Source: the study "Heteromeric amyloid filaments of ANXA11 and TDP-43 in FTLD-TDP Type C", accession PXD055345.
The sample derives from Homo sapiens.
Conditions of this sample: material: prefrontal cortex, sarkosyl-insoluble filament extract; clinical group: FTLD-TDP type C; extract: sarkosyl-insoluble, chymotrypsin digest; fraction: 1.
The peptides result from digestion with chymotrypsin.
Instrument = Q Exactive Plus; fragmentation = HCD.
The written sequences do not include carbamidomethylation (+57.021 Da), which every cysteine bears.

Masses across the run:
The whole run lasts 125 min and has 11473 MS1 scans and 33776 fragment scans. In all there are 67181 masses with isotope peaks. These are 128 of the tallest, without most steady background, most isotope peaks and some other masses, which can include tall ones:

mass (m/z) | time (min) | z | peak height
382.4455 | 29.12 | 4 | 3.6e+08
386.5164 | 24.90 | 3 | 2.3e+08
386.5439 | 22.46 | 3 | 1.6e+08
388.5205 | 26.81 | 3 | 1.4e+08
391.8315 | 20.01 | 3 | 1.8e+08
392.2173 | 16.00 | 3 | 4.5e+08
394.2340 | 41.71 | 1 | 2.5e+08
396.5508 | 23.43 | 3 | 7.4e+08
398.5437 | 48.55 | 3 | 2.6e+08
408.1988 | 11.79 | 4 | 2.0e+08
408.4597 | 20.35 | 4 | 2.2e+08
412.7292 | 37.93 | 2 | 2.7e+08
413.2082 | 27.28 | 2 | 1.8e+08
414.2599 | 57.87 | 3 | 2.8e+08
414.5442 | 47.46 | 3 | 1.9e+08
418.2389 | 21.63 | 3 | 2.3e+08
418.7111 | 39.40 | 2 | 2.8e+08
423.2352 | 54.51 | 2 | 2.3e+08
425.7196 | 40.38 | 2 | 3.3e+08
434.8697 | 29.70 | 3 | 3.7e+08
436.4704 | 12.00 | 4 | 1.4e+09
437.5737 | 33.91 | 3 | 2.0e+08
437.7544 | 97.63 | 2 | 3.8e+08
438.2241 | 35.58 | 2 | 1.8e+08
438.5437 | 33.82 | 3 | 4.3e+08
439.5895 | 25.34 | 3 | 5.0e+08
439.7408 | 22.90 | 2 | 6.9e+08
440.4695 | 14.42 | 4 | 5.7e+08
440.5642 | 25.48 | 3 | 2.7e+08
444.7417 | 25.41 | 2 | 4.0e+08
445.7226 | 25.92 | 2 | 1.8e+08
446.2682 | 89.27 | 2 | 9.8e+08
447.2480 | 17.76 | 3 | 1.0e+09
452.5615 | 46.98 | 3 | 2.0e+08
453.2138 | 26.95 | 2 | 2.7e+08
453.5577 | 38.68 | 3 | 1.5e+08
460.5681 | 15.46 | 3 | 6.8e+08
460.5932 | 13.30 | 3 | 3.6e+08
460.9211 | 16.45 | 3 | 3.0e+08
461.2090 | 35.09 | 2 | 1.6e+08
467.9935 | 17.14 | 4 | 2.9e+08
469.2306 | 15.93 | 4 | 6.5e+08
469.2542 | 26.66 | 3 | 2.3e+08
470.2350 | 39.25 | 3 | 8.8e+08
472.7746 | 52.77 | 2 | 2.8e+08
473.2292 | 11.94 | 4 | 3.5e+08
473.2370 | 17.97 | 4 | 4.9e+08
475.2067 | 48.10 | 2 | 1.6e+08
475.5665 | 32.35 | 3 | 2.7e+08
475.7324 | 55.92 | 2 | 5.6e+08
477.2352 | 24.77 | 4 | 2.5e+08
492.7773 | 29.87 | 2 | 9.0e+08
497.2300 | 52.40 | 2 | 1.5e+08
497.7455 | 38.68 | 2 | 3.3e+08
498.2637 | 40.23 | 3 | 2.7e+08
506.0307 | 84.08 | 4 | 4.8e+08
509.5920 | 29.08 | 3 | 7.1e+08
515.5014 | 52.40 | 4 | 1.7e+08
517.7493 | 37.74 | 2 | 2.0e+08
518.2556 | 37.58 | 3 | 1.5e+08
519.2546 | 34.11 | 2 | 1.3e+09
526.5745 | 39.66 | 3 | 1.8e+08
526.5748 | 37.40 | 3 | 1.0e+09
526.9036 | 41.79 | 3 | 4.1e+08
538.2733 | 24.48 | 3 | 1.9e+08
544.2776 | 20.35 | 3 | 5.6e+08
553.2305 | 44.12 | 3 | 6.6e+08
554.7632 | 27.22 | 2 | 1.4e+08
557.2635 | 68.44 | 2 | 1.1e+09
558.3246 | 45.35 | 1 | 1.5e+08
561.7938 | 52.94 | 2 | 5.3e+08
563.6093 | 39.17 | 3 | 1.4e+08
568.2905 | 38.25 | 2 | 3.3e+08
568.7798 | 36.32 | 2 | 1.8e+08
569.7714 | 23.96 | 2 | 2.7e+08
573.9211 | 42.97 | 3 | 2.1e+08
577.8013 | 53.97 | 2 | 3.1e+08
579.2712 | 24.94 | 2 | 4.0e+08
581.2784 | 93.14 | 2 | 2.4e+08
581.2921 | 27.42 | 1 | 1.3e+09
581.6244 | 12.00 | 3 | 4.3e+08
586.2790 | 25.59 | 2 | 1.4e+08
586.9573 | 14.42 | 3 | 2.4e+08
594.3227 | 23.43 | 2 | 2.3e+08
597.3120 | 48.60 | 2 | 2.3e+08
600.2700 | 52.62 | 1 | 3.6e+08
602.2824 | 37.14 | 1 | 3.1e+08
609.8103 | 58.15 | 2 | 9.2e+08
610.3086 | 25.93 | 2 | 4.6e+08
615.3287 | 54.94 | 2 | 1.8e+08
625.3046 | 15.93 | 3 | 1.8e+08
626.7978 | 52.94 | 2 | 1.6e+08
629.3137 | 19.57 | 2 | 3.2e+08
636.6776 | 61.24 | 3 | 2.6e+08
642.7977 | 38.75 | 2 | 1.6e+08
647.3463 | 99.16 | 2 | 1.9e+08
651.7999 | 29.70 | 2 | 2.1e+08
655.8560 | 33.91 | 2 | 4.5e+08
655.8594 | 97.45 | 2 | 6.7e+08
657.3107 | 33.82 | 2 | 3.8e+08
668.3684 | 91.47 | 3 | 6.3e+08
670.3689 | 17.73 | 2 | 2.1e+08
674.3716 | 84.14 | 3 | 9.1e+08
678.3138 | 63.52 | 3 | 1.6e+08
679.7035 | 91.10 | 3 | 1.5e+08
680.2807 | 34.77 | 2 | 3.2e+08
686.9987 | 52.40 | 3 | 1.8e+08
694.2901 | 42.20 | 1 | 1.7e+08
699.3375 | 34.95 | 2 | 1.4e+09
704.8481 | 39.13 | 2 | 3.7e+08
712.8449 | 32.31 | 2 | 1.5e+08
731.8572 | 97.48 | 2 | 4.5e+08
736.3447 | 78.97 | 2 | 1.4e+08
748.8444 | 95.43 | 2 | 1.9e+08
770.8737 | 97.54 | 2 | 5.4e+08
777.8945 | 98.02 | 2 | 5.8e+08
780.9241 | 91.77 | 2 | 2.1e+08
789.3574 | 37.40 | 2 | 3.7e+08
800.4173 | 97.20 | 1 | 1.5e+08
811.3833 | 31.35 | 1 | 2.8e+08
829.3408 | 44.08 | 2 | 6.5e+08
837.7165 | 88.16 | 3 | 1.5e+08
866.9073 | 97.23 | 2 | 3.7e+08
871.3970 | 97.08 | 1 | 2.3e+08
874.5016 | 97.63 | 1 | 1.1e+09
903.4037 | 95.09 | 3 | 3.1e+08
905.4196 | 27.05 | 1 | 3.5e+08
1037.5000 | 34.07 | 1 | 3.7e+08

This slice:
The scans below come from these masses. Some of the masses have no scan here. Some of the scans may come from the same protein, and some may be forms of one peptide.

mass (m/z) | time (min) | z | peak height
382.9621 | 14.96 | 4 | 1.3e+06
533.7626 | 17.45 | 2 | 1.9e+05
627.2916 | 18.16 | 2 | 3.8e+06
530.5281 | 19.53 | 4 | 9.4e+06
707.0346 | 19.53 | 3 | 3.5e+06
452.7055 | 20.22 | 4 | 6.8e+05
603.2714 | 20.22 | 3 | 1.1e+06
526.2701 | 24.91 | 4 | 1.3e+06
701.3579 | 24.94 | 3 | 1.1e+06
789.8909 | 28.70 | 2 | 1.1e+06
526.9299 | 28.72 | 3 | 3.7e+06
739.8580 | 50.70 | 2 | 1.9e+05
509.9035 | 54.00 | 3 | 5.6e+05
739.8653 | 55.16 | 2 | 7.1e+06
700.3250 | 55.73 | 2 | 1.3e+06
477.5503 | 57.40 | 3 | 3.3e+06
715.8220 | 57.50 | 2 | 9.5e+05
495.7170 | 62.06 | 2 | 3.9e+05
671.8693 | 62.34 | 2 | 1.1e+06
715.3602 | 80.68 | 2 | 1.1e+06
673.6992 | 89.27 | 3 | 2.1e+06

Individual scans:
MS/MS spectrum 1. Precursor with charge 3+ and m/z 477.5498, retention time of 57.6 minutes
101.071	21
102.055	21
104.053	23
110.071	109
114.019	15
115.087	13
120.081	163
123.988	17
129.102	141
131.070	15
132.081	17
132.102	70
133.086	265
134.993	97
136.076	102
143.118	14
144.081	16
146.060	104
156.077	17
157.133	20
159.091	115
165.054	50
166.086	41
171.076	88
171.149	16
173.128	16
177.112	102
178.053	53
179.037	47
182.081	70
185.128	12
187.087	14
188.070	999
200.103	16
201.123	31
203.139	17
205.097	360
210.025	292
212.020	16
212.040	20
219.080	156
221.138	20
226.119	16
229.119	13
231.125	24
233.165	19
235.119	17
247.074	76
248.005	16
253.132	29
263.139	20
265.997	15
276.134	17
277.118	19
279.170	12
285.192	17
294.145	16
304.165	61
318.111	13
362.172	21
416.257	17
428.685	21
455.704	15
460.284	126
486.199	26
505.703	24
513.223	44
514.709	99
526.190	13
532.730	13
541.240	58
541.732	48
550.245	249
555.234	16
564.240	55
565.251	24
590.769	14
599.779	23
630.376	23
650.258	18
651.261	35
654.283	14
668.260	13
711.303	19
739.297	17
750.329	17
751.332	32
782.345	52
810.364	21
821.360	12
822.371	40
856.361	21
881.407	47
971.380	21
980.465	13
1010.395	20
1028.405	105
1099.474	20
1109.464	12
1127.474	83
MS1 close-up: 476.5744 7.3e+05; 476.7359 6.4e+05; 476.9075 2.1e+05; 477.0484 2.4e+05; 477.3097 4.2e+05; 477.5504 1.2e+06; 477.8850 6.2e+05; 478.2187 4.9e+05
Sequence: DMAKHGTDDGVVW (confident)
Source protein: Fibrinogen beta chain (FGB, P02675)
Peak labels:
205.097 → y1
304.165 → y2
247.074 → b2
318.111 → b3
856.361 → b8
428.685 → b8^2+
971.380 → b9
486.199 → b9^2+
1028.405 → b10
514.709 → b10^2+
1127.474 → b11
564.240 → b11^2+
187.087 → y1-H2O
565.251 → b5-H2O
1010.395 → b10-H2O
505.703 → b10-H2O^2+
1109.464 → b11-H2O
555.234 → b11-H2O^2+
219.080 → a2
104.053 → M immonium
110.071 → H immonium
159.091 → W immonium

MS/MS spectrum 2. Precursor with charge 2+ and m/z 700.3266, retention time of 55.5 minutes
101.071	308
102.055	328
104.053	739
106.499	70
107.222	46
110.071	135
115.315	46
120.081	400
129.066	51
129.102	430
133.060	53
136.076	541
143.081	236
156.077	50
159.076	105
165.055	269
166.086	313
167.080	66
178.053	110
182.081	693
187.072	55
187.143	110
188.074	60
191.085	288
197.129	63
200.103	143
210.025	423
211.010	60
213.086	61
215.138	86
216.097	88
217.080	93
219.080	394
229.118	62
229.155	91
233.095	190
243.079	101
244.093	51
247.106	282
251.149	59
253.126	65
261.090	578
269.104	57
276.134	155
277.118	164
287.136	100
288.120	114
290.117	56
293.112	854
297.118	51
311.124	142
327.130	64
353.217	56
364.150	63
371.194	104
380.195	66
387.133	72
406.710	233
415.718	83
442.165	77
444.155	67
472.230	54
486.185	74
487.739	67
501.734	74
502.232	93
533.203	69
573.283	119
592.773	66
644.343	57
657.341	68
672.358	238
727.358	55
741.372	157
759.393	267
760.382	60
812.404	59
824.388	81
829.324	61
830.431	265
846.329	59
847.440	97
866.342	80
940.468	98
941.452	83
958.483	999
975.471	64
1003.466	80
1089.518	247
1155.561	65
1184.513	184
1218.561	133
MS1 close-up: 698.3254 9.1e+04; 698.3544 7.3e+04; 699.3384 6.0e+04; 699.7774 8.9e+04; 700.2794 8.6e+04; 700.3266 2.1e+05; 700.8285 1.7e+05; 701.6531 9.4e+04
Sequence: KLESDVSAQMEY (confident)
Source protein: Fibrinogen beta chain (FGB, P02675)
Peak labels:
182.081 → y1
311.124 → y2
442.165 → y3
573.283 → b5
672.358 → b6
759.393 → b7
380.195 → b7^2+
830.431 → b8
415.718 → b8^2+
958.483 → b9
1089.518 → b10
1218.561 → b11
293.112 → y2-H2O
353.217 → b3-H2O
741.372 → b7-H2O
371.194 → b7-H2O^2+
812.404 → b8-H2O
406.710 → b8-H2O^2+
940.468 → b9-H2O
941.452 → b9-NH3
159.076 → int SA
200.103 → int AQ
217.080 → int ES
233.095 → int ME-CO
243.079 → int ME-H2O
261.090 → int ME
287.136 → int SAQ
101.071 → Q immonium
102.055 → E immonium
104.053 → M immonium
136.076 → Y immonium

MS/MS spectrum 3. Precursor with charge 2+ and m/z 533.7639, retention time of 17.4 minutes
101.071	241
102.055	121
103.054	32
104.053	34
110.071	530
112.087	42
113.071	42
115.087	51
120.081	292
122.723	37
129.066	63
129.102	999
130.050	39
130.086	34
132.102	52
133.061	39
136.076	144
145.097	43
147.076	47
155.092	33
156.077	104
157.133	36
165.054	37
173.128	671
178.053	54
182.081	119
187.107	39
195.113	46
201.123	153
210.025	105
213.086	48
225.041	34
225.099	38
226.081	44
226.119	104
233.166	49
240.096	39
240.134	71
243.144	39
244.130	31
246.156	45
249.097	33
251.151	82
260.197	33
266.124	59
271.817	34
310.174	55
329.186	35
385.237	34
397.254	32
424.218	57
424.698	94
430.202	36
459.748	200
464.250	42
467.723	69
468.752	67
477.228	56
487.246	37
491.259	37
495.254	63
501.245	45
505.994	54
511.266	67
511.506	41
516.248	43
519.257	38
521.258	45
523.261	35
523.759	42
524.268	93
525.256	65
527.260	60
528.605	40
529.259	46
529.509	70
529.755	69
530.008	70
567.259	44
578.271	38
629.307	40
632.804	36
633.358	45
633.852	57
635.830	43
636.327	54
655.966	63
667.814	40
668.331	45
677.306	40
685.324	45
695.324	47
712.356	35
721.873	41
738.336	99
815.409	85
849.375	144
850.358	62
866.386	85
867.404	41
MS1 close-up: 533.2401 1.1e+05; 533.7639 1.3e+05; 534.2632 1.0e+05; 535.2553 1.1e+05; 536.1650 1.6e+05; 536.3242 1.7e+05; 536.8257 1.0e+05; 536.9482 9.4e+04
Sequence: TVQNEANKY (probable)
Source protein: Fibrinogen beta chain (FGB, P02675)
Peak labels:
182.081 → y1
310.174 → y2
424.218 → y3
495.254 → y4
738.336 → y6
866.386 → y7
201.123 → b2
329.186 → b3
849.375 → y7-NH3
424.698 → y7-H2O^2+
173.128 → a2
525.256 → p-NH3^2+
101.071 → Q immonium
102.055 → E immonium
136.076 → Y immonium

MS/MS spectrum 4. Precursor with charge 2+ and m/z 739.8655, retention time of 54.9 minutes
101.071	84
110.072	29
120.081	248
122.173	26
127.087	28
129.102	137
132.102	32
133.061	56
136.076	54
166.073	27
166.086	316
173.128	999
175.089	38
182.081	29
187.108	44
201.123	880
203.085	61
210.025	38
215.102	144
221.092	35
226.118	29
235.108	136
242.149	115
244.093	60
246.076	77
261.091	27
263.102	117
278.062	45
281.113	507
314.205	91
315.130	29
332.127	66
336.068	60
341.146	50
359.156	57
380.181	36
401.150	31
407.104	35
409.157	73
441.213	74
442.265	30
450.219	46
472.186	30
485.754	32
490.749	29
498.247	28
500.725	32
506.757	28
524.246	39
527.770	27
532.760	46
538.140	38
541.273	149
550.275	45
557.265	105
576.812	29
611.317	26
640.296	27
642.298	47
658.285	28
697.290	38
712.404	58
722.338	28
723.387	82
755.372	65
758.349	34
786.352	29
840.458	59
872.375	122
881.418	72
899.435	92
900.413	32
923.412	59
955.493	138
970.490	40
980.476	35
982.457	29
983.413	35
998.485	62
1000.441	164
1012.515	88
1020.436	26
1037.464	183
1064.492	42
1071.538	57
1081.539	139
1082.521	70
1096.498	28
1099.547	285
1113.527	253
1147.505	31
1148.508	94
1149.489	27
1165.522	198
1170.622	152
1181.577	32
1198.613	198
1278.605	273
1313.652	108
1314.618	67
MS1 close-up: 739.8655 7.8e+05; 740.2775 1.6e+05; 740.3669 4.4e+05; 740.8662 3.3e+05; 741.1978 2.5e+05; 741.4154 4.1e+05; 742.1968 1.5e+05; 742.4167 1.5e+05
Sequence: TVIQNRQDGSVDF (confident)
Source protein: Fibrinogen beta chain (FGB, P02675)
Peak labels:
166.086 → y1
281.113 → y2
380.181 → y3
923.412 → y8
1037.464 → y9
1165.522 → y10
1278.605 → y11
201.123 → b2
314.205 → b3
442.265 → b4
712.404 → b6
840.458 → b7
955.493 → b8
1012.515 → b9
506.757 → b9^2+
1099.547 → b10
550.275 → b10^2+
1198.613 → b11
1313.652 → b12
263.102 → y2-H2O
1020.436 → y9-NH3
1147.505 → y10-H2O
498.247 → b9-NH3^2+
1081.539 → b10-H2O
1082.521 → b10-NH3
541.273 → b10-H2O^2+
1181.577 → b11-NH3
173.128 → a2
1170.622 → a11
187.108 → int SV
215.102 → int VD
242.149 → int IQ
244.093 → int QD
359.156 → int DGSV
101.071 → Q immonium
120.081 → F immonium

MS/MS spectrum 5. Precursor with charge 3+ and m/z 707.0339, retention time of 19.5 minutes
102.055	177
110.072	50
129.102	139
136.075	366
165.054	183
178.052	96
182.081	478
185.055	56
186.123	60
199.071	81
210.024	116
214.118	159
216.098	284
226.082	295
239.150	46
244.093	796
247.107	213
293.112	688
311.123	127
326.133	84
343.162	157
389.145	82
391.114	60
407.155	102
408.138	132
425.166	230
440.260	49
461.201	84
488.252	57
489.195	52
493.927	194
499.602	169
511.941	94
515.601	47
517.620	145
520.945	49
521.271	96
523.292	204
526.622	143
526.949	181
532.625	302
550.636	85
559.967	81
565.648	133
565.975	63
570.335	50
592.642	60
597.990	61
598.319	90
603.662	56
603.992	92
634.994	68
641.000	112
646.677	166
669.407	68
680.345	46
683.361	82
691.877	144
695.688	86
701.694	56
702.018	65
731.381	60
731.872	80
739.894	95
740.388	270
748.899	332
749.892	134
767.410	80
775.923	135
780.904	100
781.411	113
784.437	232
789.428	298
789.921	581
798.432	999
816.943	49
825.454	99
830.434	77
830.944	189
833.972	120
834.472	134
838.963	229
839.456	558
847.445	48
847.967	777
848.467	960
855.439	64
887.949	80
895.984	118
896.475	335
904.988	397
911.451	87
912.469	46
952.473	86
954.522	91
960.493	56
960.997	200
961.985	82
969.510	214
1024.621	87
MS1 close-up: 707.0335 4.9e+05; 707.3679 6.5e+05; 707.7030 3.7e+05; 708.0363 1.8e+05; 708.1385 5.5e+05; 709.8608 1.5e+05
Sequence: QKRQKQVKDNENVVNEY (confident)
Source protein: Fibrinogen beta chain (FGB, P02675)
Peak labels:
182.081 → y1
311.123 → y2
425.166 → y3
570.335 → b9^2+
691.877 → b11^2+
748.899 → b12^2+
798.432 → b13^2+
847.967 → b14^2+
904.988 → b15^2+
969.510 → b16^2+
293.112 → y2-H2O
407.155 → y3-H2O
408.138 → y3-NH3
239.150 → b2-H2O
440.260 → b7-NH3^2+
683.361 → b11-NH3^2+
739.894 → b12-H2O^2+
740.388 → b12-NH3^2+
789.428 → b13-H2O^2+
789.921 → b13-NH3^2+
838.963 → b14-H2O^2+
839.456 → b14-NH3^2+
895.984 → b15-H2O^2+
896.475 → b15-NH3^2+
960.997 → b16-NH3^2+
186.123 → int NV-CO
214.118 → int NV
216.098 → int NE-CO
226.082 → int NE-H2O
244.093 → int NE
343.162 → int ENV
102.055 → E immonium
136.075 → Y immonium
848.467 → b14^2+ M+1

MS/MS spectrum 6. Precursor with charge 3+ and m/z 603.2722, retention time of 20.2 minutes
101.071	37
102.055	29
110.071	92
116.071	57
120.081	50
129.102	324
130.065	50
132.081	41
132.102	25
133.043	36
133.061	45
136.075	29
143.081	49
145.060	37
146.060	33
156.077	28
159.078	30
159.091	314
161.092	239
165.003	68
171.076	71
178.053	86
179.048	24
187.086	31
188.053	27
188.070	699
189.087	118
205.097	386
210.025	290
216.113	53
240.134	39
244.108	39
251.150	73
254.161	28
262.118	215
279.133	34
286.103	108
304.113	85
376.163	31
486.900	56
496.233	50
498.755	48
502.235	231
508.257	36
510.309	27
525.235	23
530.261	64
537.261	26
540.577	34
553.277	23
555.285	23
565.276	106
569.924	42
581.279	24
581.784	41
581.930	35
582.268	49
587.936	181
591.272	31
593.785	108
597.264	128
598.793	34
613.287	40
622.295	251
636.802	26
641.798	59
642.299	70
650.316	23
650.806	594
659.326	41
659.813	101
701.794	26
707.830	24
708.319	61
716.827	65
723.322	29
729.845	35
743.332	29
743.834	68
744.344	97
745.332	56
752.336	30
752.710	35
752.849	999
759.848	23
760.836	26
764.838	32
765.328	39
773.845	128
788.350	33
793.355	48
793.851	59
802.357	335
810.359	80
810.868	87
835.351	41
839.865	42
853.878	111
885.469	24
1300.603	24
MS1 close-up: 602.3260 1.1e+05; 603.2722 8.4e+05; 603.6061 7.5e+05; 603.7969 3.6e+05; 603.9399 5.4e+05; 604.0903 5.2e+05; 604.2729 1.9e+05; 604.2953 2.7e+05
Sequence: TSDPRKQCSKEDGGGW (confident)
Source protein: Fibrinogen beta chain (FGB, P02675)
Peak labels:
205.097 → y1
262.118 → y2
376.163 → y4
835.351 → y8
752.849 → y13^2+
502.235 → y13^3+
810.359 → y14^2+
540.577 → y14^3+
853.878 → y15^2+
189.087 → b2
304.113 → b3
279.133 → b5^2+
716.827 → b12^2+
745.332 → b13^2+
773.845 → b14^2+
802.357 → b15^2+
187.086 → y1-H2O
244.108 → y2-H2O
743.834 → y13-H2O^2+
744.344 → y13-NH3^2+
171.076 → b2-H2O
286.103 → b3-H2O
1300.603 → b11-NH3
650.316 → b11-H2O^2+
650.806 → b11-NH3^2+
707.830 → b12-H2O^2+
708.319 → b12-NH3^2+
764.838 → b14-H2O^2+
765.328 → b14-NH3^2+
793.355 → b15-H2O^2+
793.851 → b15-NH3^2+
161.092 → a2
597.264 → p-H2O^3+
254.161 → int PR
510.309 → int PRKQ
101.071 → Q immonium
102.055 → E immonium
133.043 → C(cam) immonium
159.091 → W immonium
810.868 → y14^2+ M+1

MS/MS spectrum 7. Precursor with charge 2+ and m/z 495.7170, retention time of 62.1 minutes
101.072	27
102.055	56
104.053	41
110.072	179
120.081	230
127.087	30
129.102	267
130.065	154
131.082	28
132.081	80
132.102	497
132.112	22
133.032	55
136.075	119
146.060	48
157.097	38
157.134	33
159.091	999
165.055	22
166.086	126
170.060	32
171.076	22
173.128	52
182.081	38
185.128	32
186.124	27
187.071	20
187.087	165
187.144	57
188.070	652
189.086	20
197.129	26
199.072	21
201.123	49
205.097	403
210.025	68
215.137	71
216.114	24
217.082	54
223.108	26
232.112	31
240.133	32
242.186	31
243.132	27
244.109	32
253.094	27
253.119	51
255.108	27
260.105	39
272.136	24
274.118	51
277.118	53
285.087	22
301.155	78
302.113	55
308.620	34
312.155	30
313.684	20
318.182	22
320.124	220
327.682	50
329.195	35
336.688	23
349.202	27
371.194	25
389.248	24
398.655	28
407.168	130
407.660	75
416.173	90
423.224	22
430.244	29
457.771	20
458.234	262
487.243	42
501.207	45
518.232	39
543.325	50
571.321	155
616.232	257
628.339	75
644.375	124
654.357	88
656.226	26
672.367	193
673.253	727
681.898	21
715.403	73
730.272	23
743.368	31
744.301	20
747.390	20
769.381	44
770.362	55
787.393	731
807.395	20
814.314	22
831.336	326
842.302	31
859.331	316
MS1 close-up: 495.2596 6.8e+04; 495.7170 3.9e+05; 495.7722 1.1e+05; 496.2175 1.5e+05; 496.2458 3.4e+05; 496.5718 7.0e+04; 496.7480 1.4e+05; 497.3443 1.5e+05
Sequence: DRDNDGWL (confident)
Source protein: Fibrinogen beta chain (FGB, P02675)
Peak labels:
132.102 → y1
318.182 → y2
272.136 → b2
501.207 → b4
616.232 → b5
308.620 → b5^2+
673.253 → b6
859.331 → b7
255.108 → b2-NH3
656.226 → b6-NH3
842.302 → b7-NH3
831.336 → a7
159.091 → W immonium

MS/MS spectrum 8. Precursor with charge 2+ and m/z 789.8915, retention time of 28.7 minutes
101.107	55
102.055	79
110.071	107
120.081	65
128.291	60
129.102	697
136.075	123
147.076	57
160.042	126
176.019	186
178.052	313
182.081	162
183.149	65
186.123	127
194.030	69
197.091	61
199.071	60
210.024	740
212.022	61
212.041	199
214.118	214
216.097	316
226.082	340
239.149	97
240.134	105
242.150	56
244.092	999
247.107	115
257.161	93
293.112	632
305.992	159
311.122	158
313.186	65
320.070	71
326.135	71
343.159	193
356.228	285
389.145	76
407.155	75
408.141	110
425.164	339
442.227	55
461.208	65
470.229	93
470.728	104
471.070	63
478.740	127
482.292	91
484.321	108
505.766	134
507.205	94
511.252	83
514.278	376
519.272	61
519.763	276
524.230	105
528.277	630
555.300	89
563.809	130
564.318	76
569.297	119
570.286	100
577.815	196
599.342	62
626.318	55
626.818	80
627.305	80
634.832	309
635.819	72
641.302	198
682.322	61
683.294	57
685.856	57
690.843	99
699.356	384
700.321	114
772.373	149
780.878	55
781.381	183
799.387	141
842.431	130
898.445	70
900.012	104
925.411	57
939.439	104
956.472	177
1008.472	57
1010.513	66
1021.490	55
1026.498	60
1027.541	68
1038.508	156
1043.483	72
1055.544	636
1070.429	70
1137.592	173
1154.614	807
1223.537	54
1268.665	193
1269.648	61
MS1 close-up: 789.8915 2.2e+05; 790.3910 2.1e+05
Relative to scan 5, this peptide measures about 540.31 Da lighter. The peaks in common include scan 5's y1, y2 and y3. Shifted by that mass, divided by the ion's charge: scan 5's b12^2+ to 478.740 (b8^2+ here), b13^2+ to 528.277 (b9^2+ here), b14^2+ to 577.815 (b10^2+ here), b15^2+ to 634.832 (b11^2+ here), b16^2+ to 699.356 (b12^2+ here).
Sequence: KQVKDNENVVNEY (confident)
Source protein: Fibrinogen beta chain (FGB, P02675)
Peak labels:
182.081 → y1
311.122 → y2
425.164 → y3
524.230 → y4
1223.537 → y10
257.161 → b2
356.228 → b3
484.321 → b4
599.342 → b5
842.431 → b7
956.472 → b8
478.740 → b8^2+
1055.544 → b9
528.277 → b9^2+
1154.614 → b10
577.815 → b10^2+
1268.665 → b11
634.832 → b11^2+
699.356 → b12^2+
293.112 → y2-H2O
407.155 → y3-H2O
408.141 → y3-NH3
507.205 → y4-NH3
239.149 → b2-H2O
240.134 → b2-NH3
939.439 → b8-NH3
470.229 → b8-NH3^2+
1038.508 → b9-NH3
519.272 → b9-H2O^2+
519.763 → b9-NH3^2+
1137.592 → b10-NH3
569.297 → b10-NH3^2+
626.318 → b11-NH3^2+
690.843 → b12-NH3^2+
101.107 → a1
780.878 → p-H2O^2+
781.381 → p-NH3^2+
186.123 → int NV-CO
214.118 → int NV
216.097 → int NE-CO
226.082 → int NE-H2O
244.092 → int NE
313.186 → int NVV
343.159 → int ENV
442.227 → int ENVV
102.055 → E immonium
136.075 → Y immonium
470.728 → b8-NH3^2+ M+1
626.818 → b11-NH3^2+ M+1

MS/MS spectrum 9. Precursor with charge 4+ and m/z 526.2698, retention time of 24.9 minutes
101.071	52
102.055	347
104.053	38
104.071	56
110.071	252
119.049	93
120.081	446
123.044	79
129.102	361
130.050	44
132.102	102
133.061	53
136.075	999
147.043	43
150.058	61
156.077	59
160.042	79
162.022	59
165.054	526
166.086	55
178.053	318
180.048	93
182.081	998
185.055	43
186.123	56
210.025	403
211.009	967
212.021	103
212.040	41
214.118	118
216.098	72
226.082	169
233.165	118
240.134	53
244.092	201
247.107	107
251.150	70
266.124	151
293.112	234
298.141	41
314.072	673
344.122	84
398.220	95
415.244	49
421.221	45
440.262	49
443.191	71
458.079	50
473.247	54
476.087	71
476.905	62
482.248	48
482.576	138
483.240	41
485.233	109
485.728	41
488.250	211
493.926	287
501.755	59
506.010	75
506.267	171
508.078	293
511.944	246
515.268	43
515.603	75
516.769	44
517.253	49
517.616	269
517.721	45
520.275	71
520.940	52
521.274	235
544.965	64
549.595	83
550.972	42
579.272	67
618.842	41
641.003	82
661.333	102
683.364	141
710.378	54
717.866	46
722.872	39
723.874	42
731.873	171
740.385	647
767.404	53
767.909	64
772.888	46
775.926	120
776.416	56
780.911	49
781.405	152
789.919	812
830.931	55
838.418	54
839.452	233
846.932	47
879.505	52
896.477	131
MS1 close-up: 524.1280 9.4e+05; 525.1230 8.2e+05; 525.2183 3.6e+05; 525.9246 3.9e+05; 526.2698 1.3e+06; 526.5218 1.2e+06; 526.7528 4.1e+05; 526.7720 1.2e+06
Relative to scan 5, the neutral mass is about 17.03 Da lighter. The peaks in common include scan 5's y1. Shifted by that mass, divided by the ion's charge: scan 5's b11^2+ to 683.364, b12^2+ to 740.385, b13^2+ to 789.919, b14^2+ to 839.452, b15^2+ to 896.477.
Sequence: (pyro)-QKRQKQVKDNENVVNEY (confident)
Source protein: Fibrinogen beta chain (FGB, P02675)
Peak labels:
182.081 → y1
240.134 → b2
440.262 → b7^2+
618.842 → b10^2+
683.364 → b11^2+
740.385 → b12^2+
493.926 → b12^3+
789.919 → b13^2+
839.452 → b14^2+
896.477 → b15^2+
641.003 → b16^3+
293.112 → y2-H2O
731.873 → b12-NH3^2+
780.911 → b13-H2O^2+
781.405 → b13-NH3^2+
101.071 → Q immonium
102.055 → E immonium
136.075 → Y immonium

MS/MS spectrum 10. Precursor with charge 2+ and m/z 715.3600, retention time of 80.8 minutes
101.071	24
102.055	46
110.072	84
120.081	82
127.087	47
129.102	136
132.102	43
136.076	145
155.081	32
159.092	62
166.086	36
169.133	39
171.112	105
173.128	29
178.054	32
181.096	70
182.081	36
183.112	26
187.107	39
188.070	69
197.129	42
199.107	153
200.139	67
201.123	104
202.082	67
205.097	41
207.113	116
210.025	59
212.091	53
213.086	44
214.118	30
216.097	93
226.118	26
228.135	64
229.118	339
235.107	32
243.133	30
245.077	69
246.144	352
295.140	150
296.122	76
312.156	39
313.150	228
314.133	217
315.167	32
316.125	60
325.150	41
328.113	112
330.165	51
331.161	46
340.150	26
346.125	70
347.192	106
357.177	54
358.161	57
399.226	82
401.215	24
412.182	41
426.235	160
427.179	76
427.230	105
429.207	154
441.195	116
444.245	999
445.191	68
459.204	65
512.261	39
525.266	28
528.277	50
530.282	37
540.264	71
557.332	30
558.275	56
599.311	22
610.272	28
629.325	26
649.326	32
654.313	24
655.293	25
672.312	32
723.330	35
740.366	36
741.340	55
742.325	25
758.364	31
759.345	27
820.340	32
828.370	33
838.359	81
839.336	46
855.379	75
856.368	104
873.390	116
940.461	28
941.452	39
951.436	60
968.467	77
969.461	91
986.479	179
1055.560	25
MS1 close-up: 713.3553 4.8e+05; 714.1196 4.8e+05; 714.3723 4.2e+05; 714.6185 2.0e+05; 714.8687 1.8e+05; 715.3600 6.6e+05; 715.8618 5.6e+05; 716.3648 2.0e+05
Sequence: IDETVNSNIPTNL (confident)
Source protein: Fibrinogen beta chain (FGB, P02675)
Peak labels:
132.102 → y1
246.144 → y2
347.192 → y3
444.245 → y4
557.332 → y5
229.118 → b2
358.161 → b3
459.204 → b4
558.275 → b5
672.312 → b6
759.345 → b7
873.390 → b8
986.479 → b9
228.135 → y2-H2O
426.235 → y4-H2O
340.150 → b3-H2O
441.195 → b4-H2O
540.264 → b5-H2O
654.313 → b6-H2O
655.293 → b6-NH3
741.340 → b7-H2O
742.325 → b7-NH3
855.379 → b8-H2O
856.368 → b8-NH3
968.467 → b9-H2O
969.461 → b9-NH3
201.123 → a2
330.165 → a3
530.282 → a5
171.112 → int PT-CO
181.096 → int PT-H2O
199.107 → int PT
202.082 → int NS
214.118 → int VN
216.097 → int TN
245.077 → int DE
295.140 → int PTN-H2O
313.150 → int PTN
315.167 → int TVN
316.125 → int NSN
328.113 → int DET-H2O
346.125 → int DET
429.207 → int NSNI
445.191 → int DETV
102.055 → E immonium

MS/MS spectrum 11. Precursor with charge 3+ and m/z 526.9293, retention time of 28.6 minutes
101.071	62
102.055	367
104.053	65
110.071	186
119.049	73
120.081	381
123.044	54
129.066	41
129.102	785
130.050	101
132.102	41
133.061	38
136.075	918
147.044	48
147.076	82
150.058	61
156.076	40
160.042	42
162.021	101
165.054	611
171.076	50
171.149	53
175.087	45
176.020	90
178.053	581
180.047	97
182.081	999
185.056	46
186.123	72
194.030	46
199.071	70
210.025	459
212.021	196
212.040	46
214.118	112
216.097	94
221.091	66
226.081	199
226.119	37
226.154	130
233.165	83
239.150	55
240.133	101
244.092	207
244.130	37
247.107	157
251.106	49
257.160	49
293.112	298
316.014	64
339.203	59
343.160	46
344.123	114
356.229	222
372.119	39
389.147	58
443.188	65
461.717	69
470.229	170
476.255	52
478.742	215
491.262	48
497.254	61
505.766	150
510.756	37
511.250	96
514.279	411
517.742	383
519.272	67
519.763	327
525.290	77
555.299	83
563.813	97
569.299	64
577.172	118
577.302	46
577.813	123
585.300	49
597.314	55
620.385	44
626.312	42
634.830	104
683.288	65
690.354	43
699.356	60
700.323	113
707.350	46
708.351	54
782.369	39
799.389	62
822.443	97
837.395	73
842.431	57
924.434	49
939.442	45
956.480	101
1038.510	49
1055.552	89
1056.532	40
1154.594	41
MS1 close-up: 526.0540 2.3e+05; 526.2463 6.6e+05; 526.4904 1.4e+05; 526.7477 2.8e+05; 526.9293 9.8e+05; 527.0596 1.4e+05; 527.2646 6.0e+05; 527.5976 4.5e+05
Same neutral mass as scan 8, at another charge and at about the same time. Shared peaks include scan 8's b8, b8^2+, b9, b10, b10^2+, b11^2+, b12^2+ and y1.
Sequence: KQVKDNENVVNEY (confident)
Source protein: Fibrinogen beta chain (FGB, P02675)
Peak labels:
182.081 → y1
257.160 → b2
356.229 → b3
842.431 → b7
956.480 → b8
478.742 → b8^2+
1055.552 → b9
1154.594 → b10
577.813 → b10^2+
634.830 → b11^2+
699.356 → b12^2+
293.112 → y2-H2O
239.150 → b2-H2O
240.133 → b2-NH3
120.081 → b2-H2O^2+
339.203 → b3-NH3
939.442 → b8-NH3
470.229 → b8-NH3^2+
1038.510 → b9-NH3
519.272 → b9-H2O^2+
519.763 → b9-NH3^2+
569.299 → b10-NH3^2+
626.312 → b11-NH3^2+
690.354 → b12-H2O^2+
343.160 → int ENV
101.071 → Q immonium
102.055 → E immonium
136.075 → Y immonium

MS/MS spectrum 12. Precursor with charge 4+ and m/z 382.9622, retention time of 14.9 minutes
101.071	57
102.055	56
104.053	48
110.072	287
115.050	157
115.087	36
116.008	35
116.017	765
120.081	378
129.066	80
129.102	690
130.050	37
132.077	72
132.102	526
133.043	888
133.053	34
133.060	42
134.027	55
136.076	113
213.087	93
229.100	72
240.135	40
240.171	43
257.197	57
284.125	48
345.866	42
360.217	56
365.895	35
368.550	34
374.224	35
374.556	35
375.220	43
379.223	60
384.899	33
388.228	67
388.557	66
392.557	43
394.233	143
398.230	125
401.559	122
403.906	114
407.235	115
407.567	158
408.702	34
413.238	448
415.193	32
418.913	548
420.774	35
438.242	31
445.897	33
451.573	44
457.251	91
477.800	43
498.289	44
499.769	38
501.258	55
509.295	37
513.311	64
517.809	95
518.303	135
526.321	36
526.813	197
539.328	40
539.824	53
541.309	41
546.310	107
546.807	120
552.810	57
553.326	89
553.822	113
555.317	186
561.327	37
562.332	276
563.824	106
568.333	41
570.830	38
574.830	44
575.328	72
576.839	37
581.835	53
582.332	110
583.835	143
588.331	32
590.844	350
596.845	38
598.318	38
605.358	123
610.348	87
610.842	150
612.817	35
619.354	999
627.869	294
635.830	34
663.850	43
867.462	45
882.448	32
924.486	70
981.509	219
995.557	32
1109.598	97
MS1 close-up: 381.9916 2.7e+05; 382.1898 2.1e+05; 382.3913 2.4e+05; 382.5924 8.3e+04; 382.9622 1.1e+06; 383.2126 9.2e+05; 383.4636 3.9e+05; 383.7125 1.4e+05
Sequence: KKVERKAPDAGGCL (confident)
Source protein: Fibrinogen beta chain (FGB, P02675)
Peak labels:
132.102 → y1
257.197 → b2
129.102 → b2^2+
420.774 → b7^2+
526.813 → b9^2+
562.332 → b10^2+
375.220 → b10^3+
590.844 → b11^2+
394.233 → b11^3+
619.354 → b12^2+
413.238 → b12^3+
240.171 → b2-NH3
517.809 → b9-H2O^2+
518.303 → b9-NH3^2+
553.326 → b10-H2O^2+
553.822 → b10-NH3^2+
581.835 → b11-H2O^2+
582.332 → b11-NH3^2+
610.348 → b12-H2O^2+
610.842 → b12-NH3^2+
284.125 → int APD
513.311 → int KVER
102.055 → E immonium
133.043 → C(cam) immonium

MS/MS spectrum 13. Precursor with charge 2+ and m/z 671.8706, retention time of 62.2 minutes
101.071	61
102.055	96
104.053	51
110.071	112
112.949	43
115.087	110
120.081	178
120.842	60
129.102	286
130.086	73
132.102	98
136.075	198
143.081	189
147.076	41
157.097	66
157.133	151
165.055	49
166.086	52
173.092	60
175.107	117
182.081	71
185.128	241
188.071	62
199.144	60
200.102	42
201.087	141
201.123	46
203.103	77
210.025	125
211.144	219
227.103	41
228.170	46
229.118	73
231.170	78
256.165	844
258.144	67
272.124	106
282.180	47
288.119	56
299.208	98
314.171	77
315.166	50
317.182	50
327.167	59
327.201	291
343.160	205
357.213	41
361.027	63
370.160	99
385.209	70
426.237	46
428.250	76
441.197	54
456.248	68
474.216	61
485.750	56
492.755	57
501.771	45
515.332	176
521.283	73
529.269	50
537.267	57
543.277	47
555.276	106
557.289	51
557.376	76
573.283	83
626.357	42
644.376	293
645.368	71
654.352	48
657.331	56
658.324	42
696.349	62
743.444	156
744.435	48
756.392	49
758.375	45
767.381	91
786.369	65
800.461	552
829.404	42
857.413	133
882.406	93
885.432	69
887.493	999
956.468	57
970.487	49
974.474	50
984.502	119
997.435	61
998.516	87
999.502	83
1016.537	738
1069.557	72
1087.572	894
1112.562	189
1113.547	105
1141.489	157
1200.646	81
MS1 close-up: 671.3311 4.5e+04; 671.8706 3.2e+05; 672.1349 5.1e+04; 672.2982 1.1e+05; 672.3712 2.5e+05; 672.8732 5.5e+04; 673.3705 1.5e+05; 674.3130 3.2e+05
Sequence: AAIAESGVERQVL (confident)
Source protein: Proteasome subunit beta type-6 (PSMB6, P28072)
Peak labels:
132.102 → y1
231.170 → y2
515.332 → y4
644.376 → y5
743.444 → y6
800.461 → y7
887.493 → y8
1016.537 → y9
1087.572 → y10
1200.646 → y11
143.081 → b2
256.165 → b3
327.201 → b4
456.248 → b5
543.277 → b6
984.502 → b10
492.755 → b10^2+
1112.562 → b11
626.357 → y5-H2O
998.516 → y9-H2O
999.502 → y9-NH3
1069.557 → y10-H2O
115.087 → a2
228.170 → a3
299.208 → a4
428.250 → a5
129.102 → int GV-CO
157.097 → int GV
157.133 → int AI-CO
173.092 → int AE-CO
185.128 → int AI
201.087 → int AE
201.123 → int VE-CO
229.118 → int VE
288.119 → int AES
314.171 → int IAE
385.209 → int AIAE
101.071 → Q immonium
102.055 → E immonium
Probably co-isolated: TTGSDDATCRLF, charge 2, m/z 672.30; its peaks: y1 166.086, b2 203.103, y5 696.349, y6 767.381, y8 997.435, y10 1141.489

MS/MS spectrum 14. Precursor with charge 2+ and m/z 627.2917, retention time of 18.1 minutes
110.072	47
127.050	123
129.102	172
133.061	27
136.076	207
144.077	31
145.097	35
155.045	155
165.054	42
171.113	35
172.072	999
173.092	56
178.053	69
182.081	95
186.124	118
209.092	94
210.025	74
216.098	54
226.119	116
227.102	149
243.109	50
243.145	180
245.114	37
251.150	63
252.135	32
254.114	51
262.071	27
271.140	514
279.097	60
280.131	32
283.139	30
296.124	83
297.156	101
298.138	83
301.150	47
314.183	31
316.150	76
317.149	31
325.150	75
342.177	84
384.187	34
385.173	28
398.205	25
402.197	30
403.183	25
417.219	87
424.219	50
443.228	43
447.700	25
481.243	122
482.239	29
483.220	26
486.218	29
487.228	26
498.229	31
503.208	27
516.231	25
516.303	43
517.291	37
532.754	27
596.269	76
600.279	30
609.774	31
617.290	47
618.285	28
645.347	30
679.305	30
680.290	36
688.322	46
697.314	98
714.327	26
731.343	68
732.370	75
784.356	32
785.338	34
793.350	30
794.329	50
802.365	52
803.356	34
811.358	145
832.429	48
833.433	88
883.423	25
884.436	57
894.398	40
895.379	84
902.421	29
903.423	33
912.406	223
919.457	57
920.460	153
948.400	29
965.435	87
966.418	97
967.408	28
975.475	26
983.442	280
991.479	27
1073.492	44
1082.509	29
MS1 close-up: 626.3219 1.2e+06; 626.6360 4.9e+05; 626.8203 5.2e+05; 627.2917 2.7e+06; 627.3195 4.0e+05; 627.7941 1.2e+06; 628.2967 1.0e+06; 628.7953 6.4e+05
Sequence: GNVATNTDGKNY (confident)
Source protein: Fibrinogen beta chain (FGB, P02675)
Peak labels:
182.081 → y1
296.124 → y2
424.219 → y3
481.243 → y4
596.269 → y5
697.314 → y6
811.358 → y7
912.406 → y8
983.442 → y9
1082.509 → y10
172.072 → b2
271.140 → b3
342.177 → b4
443.228 → b5
279.097 → y2-NH3
679.305 → y6-H2O
680.290 → y6-NH3
793.350 → y7-H2O
794.329 → y7-NH3
894.398 → y8-H2O
895.379 → y8-NH3
447.700 → y8-H2O^2+
965.435 → y9-H2O
966.418 → y9-NH3
483.220 → y9-H2O^2+
532.754 → y10-H2O^2+
155.045 → b2-NH3
254.114 → b3-NH3
325.150 → b4-NH3
144.077 → a2
243.145 → a3
314.183 → a4
618.285 → p-H2O^2+
145.097 → int AT-CO
171.113 → int VA
173.092 → int AT
186.124 → int GK
216.098 → int TN
301.150 → int DGK
402.197 → int TDGK
136.076 → Y immonium

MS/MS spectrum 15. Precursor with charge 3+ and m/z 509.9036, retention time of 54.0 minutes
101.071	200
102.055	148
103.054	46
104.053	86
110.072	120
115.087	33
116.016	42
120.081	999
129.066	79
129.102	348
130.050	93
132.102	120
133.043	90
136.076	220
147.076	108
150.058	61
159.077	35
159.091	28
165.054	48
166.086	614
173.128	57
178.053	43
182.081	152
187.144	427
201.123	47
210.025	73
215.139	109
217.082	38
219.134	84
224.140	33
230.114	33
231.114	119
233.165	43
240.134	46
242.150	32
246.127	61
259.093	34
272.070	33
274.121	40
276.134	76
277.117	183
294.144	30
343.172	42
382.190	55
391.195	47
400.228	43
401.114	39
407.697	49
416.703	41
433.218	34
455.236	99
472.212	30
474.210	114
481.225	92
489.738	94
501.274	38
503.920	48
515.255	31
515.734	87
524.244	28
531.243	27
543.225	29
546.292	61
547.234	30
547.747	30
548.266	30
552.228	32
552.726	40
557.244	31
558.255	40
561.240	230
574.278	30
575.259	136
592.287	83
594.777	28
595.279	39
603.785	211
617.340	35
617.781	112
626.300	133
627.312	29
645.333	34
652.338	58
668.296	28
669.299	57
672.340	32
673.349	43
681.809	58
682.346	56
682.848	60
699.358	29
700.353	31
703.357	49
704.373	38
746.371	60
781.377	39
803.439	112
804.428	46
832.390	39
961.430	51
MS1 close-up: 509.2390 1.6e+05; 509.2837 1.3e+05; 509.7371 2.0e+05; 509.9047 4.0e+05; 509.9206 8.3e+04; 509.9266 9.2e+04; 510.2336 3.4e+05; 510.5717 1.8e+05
Sequence: REGMTKEECLQF (confident)
Source protein: Proteasome subunit beta type-6 (PSMB6, P28072)
Peak labels:
166.086 → y1
294.144 → y2
343.172 → b3
474.210 → b4
575.259 → b5
703.357 → b6
832.390 → b7
416.703 → b7^2+
961.430 → b8
481.225 → b8^2+
561.240 → b9^2+
617.781 → b10^2+
681.809 → b11^2+
276.134 → y2-H2O
277.117 → y2-NH3
557.244 → b5-H2O
407.697 → b7-H2O^2+
472.212 → b8-H2O^2+
552.228 → b9-H2O^2+
552.726 → b9-NH3^2+
101.071 → Q immonium
102.055 → E immonium
104.053 → M immonium
120.081 → F immonium
133.043 → C(cam) immonium

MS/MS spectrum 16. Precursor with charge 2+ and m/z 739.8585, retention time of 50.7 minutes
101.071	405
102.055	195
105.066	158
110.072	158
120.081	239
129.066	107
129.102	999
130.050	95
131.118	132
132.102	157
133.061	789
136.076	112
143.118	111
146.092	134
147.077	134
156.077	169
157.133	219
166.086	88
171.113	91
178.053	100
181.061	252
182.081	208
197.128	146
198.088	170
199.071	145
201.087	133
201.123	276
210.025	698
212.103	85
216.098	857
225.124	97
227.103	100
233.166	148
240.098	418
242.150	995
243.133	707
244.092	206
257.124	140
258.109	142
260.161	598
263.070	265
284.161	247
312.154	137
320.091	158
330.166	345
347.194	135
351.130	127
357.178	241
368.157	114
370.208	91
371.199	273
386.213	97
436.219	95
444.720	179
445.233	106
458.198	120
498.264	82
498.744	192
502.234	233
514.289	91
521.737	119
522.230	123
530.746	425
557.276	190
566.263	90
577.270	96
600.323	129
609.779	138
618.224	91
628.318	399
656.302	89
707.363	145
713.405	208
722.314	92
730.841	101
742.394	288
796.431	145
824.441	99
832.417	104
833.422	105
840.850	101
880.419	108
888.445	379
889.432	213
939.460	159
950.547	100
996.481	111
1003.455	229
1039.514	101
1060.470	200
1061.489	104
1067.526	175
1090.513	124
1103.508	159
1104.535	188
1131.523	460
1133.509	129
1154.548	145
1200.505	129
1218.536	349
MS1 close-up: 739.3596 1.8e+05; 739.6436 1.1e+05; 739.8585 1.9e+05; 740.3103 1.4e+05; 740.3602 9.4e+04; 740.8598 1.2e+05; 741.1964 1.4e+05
Sequence: RGTAGNALM(ox)DGASQL with an M+1 precursor (confident)
Source protein: Fibrinogen beta chain (FGB, P02675)
Peak labels:
132.102 → y1
260.161 → y2
347.194 → y3
386.213 → b4
557.276 → b6
628.318 → b7
371.199 → b8^2+
888.445 → b9
444.720 → b9^2+
1003.455 → b10
502.234 → b10^2+
1060.470 → b11
530.746 → b11^2+
1131.523 → b12
566.263 → b12^2+
1218.536 → b13
609.779 → b13^2+
242.150 → y2-H2O
243.133 → y2-NH3
330.166 → y3-NH3
824.441 → b9-CH4SO
939.460 → b10-CH4SO
996.481 → b11-CH4SO
521.737 → b11-H2O^2+
522.230 → b11-NH3^2+
1067.526 → b12-CH4SO
1154.548 → b13-CH4SO
600.323 → a7
730.841 → p-NH3^2+
198.088 → int GAS-H2O
216.098 → int GAS
244.092 → int DGA
320.091 → int M(ox)DG
101.071 → Q immonium

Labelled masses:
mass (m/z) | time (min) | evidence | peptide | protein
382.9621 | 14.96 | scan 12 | KKVERKAPDAGGCL | FGB
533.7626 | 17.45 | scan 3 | TVQNEANKY | FGB
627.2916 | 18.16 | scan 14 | GNVATNTDGKNY | FGB
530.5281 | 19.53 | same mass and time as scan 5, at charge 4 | QKRQKQVKDNENVVNEY | FGB
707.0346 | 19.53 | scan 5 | QKRQKQVKDNENVVNEY | FGB
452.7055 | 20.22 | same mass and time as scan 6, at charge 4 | TSDPRKQCSKEDGGGW | FGB
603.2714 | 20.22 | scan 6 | TSDPRKQCSKEDGGGW | FGB
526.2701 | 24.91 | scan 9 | (pyro)-QKRQKQVKDNENVVNEY | FGB
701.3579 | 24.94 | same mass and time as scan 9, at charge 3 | (pyro)-QKRQKQVKDNENVVNEY | FGB
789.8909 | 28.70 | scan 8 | KQVKDNENVVNEY | FGB
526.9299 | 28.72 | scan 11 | KQVKDNENVVNEY | FGB
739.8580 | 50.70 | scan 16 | RGTAGNALM(ox)DGASQL with an M+1 precursor | FGB
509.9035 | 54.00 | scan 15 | REGMTKEECLQF | PSMB6
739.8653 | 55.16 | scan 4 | TVIQNRQDGSVDF | FGB
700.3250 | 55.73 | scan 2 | KLESDVSAQMEY | FGB
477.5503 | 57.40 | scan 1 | DMAKHGTDDGVVW | FGB
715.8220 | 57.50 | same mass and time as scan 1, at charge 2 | DMAKHGTDDGVVW | FGB
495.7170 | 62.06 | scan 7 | DRDNDGWL | FGB
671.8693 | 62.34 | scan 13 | AAIAESGVERQVL | PSMB6
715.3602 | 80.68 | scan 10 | IDETVNSNIPTNL | FGB
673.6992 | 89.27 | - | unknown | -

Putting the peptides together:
- Scans 1, 2, 3, 4, 5, 6, 7, 8, 9, 10, 11, 12, 14 and 16: 12 peptides of Fibrinogen beta chain (FGB, P02675). These scans cover residues 83-96, 156-172, 183-195, 211-222, 280-292, 304-315, 360-368, 376-390, 409-432 and 455-467 of its 491 residues.
- Scans 13 and 15: 2 peptides of Proteasome subunit beta type-6 (PSMB6, P28072). These scans cover residues 178-189 and 211-223 of its 239 residues.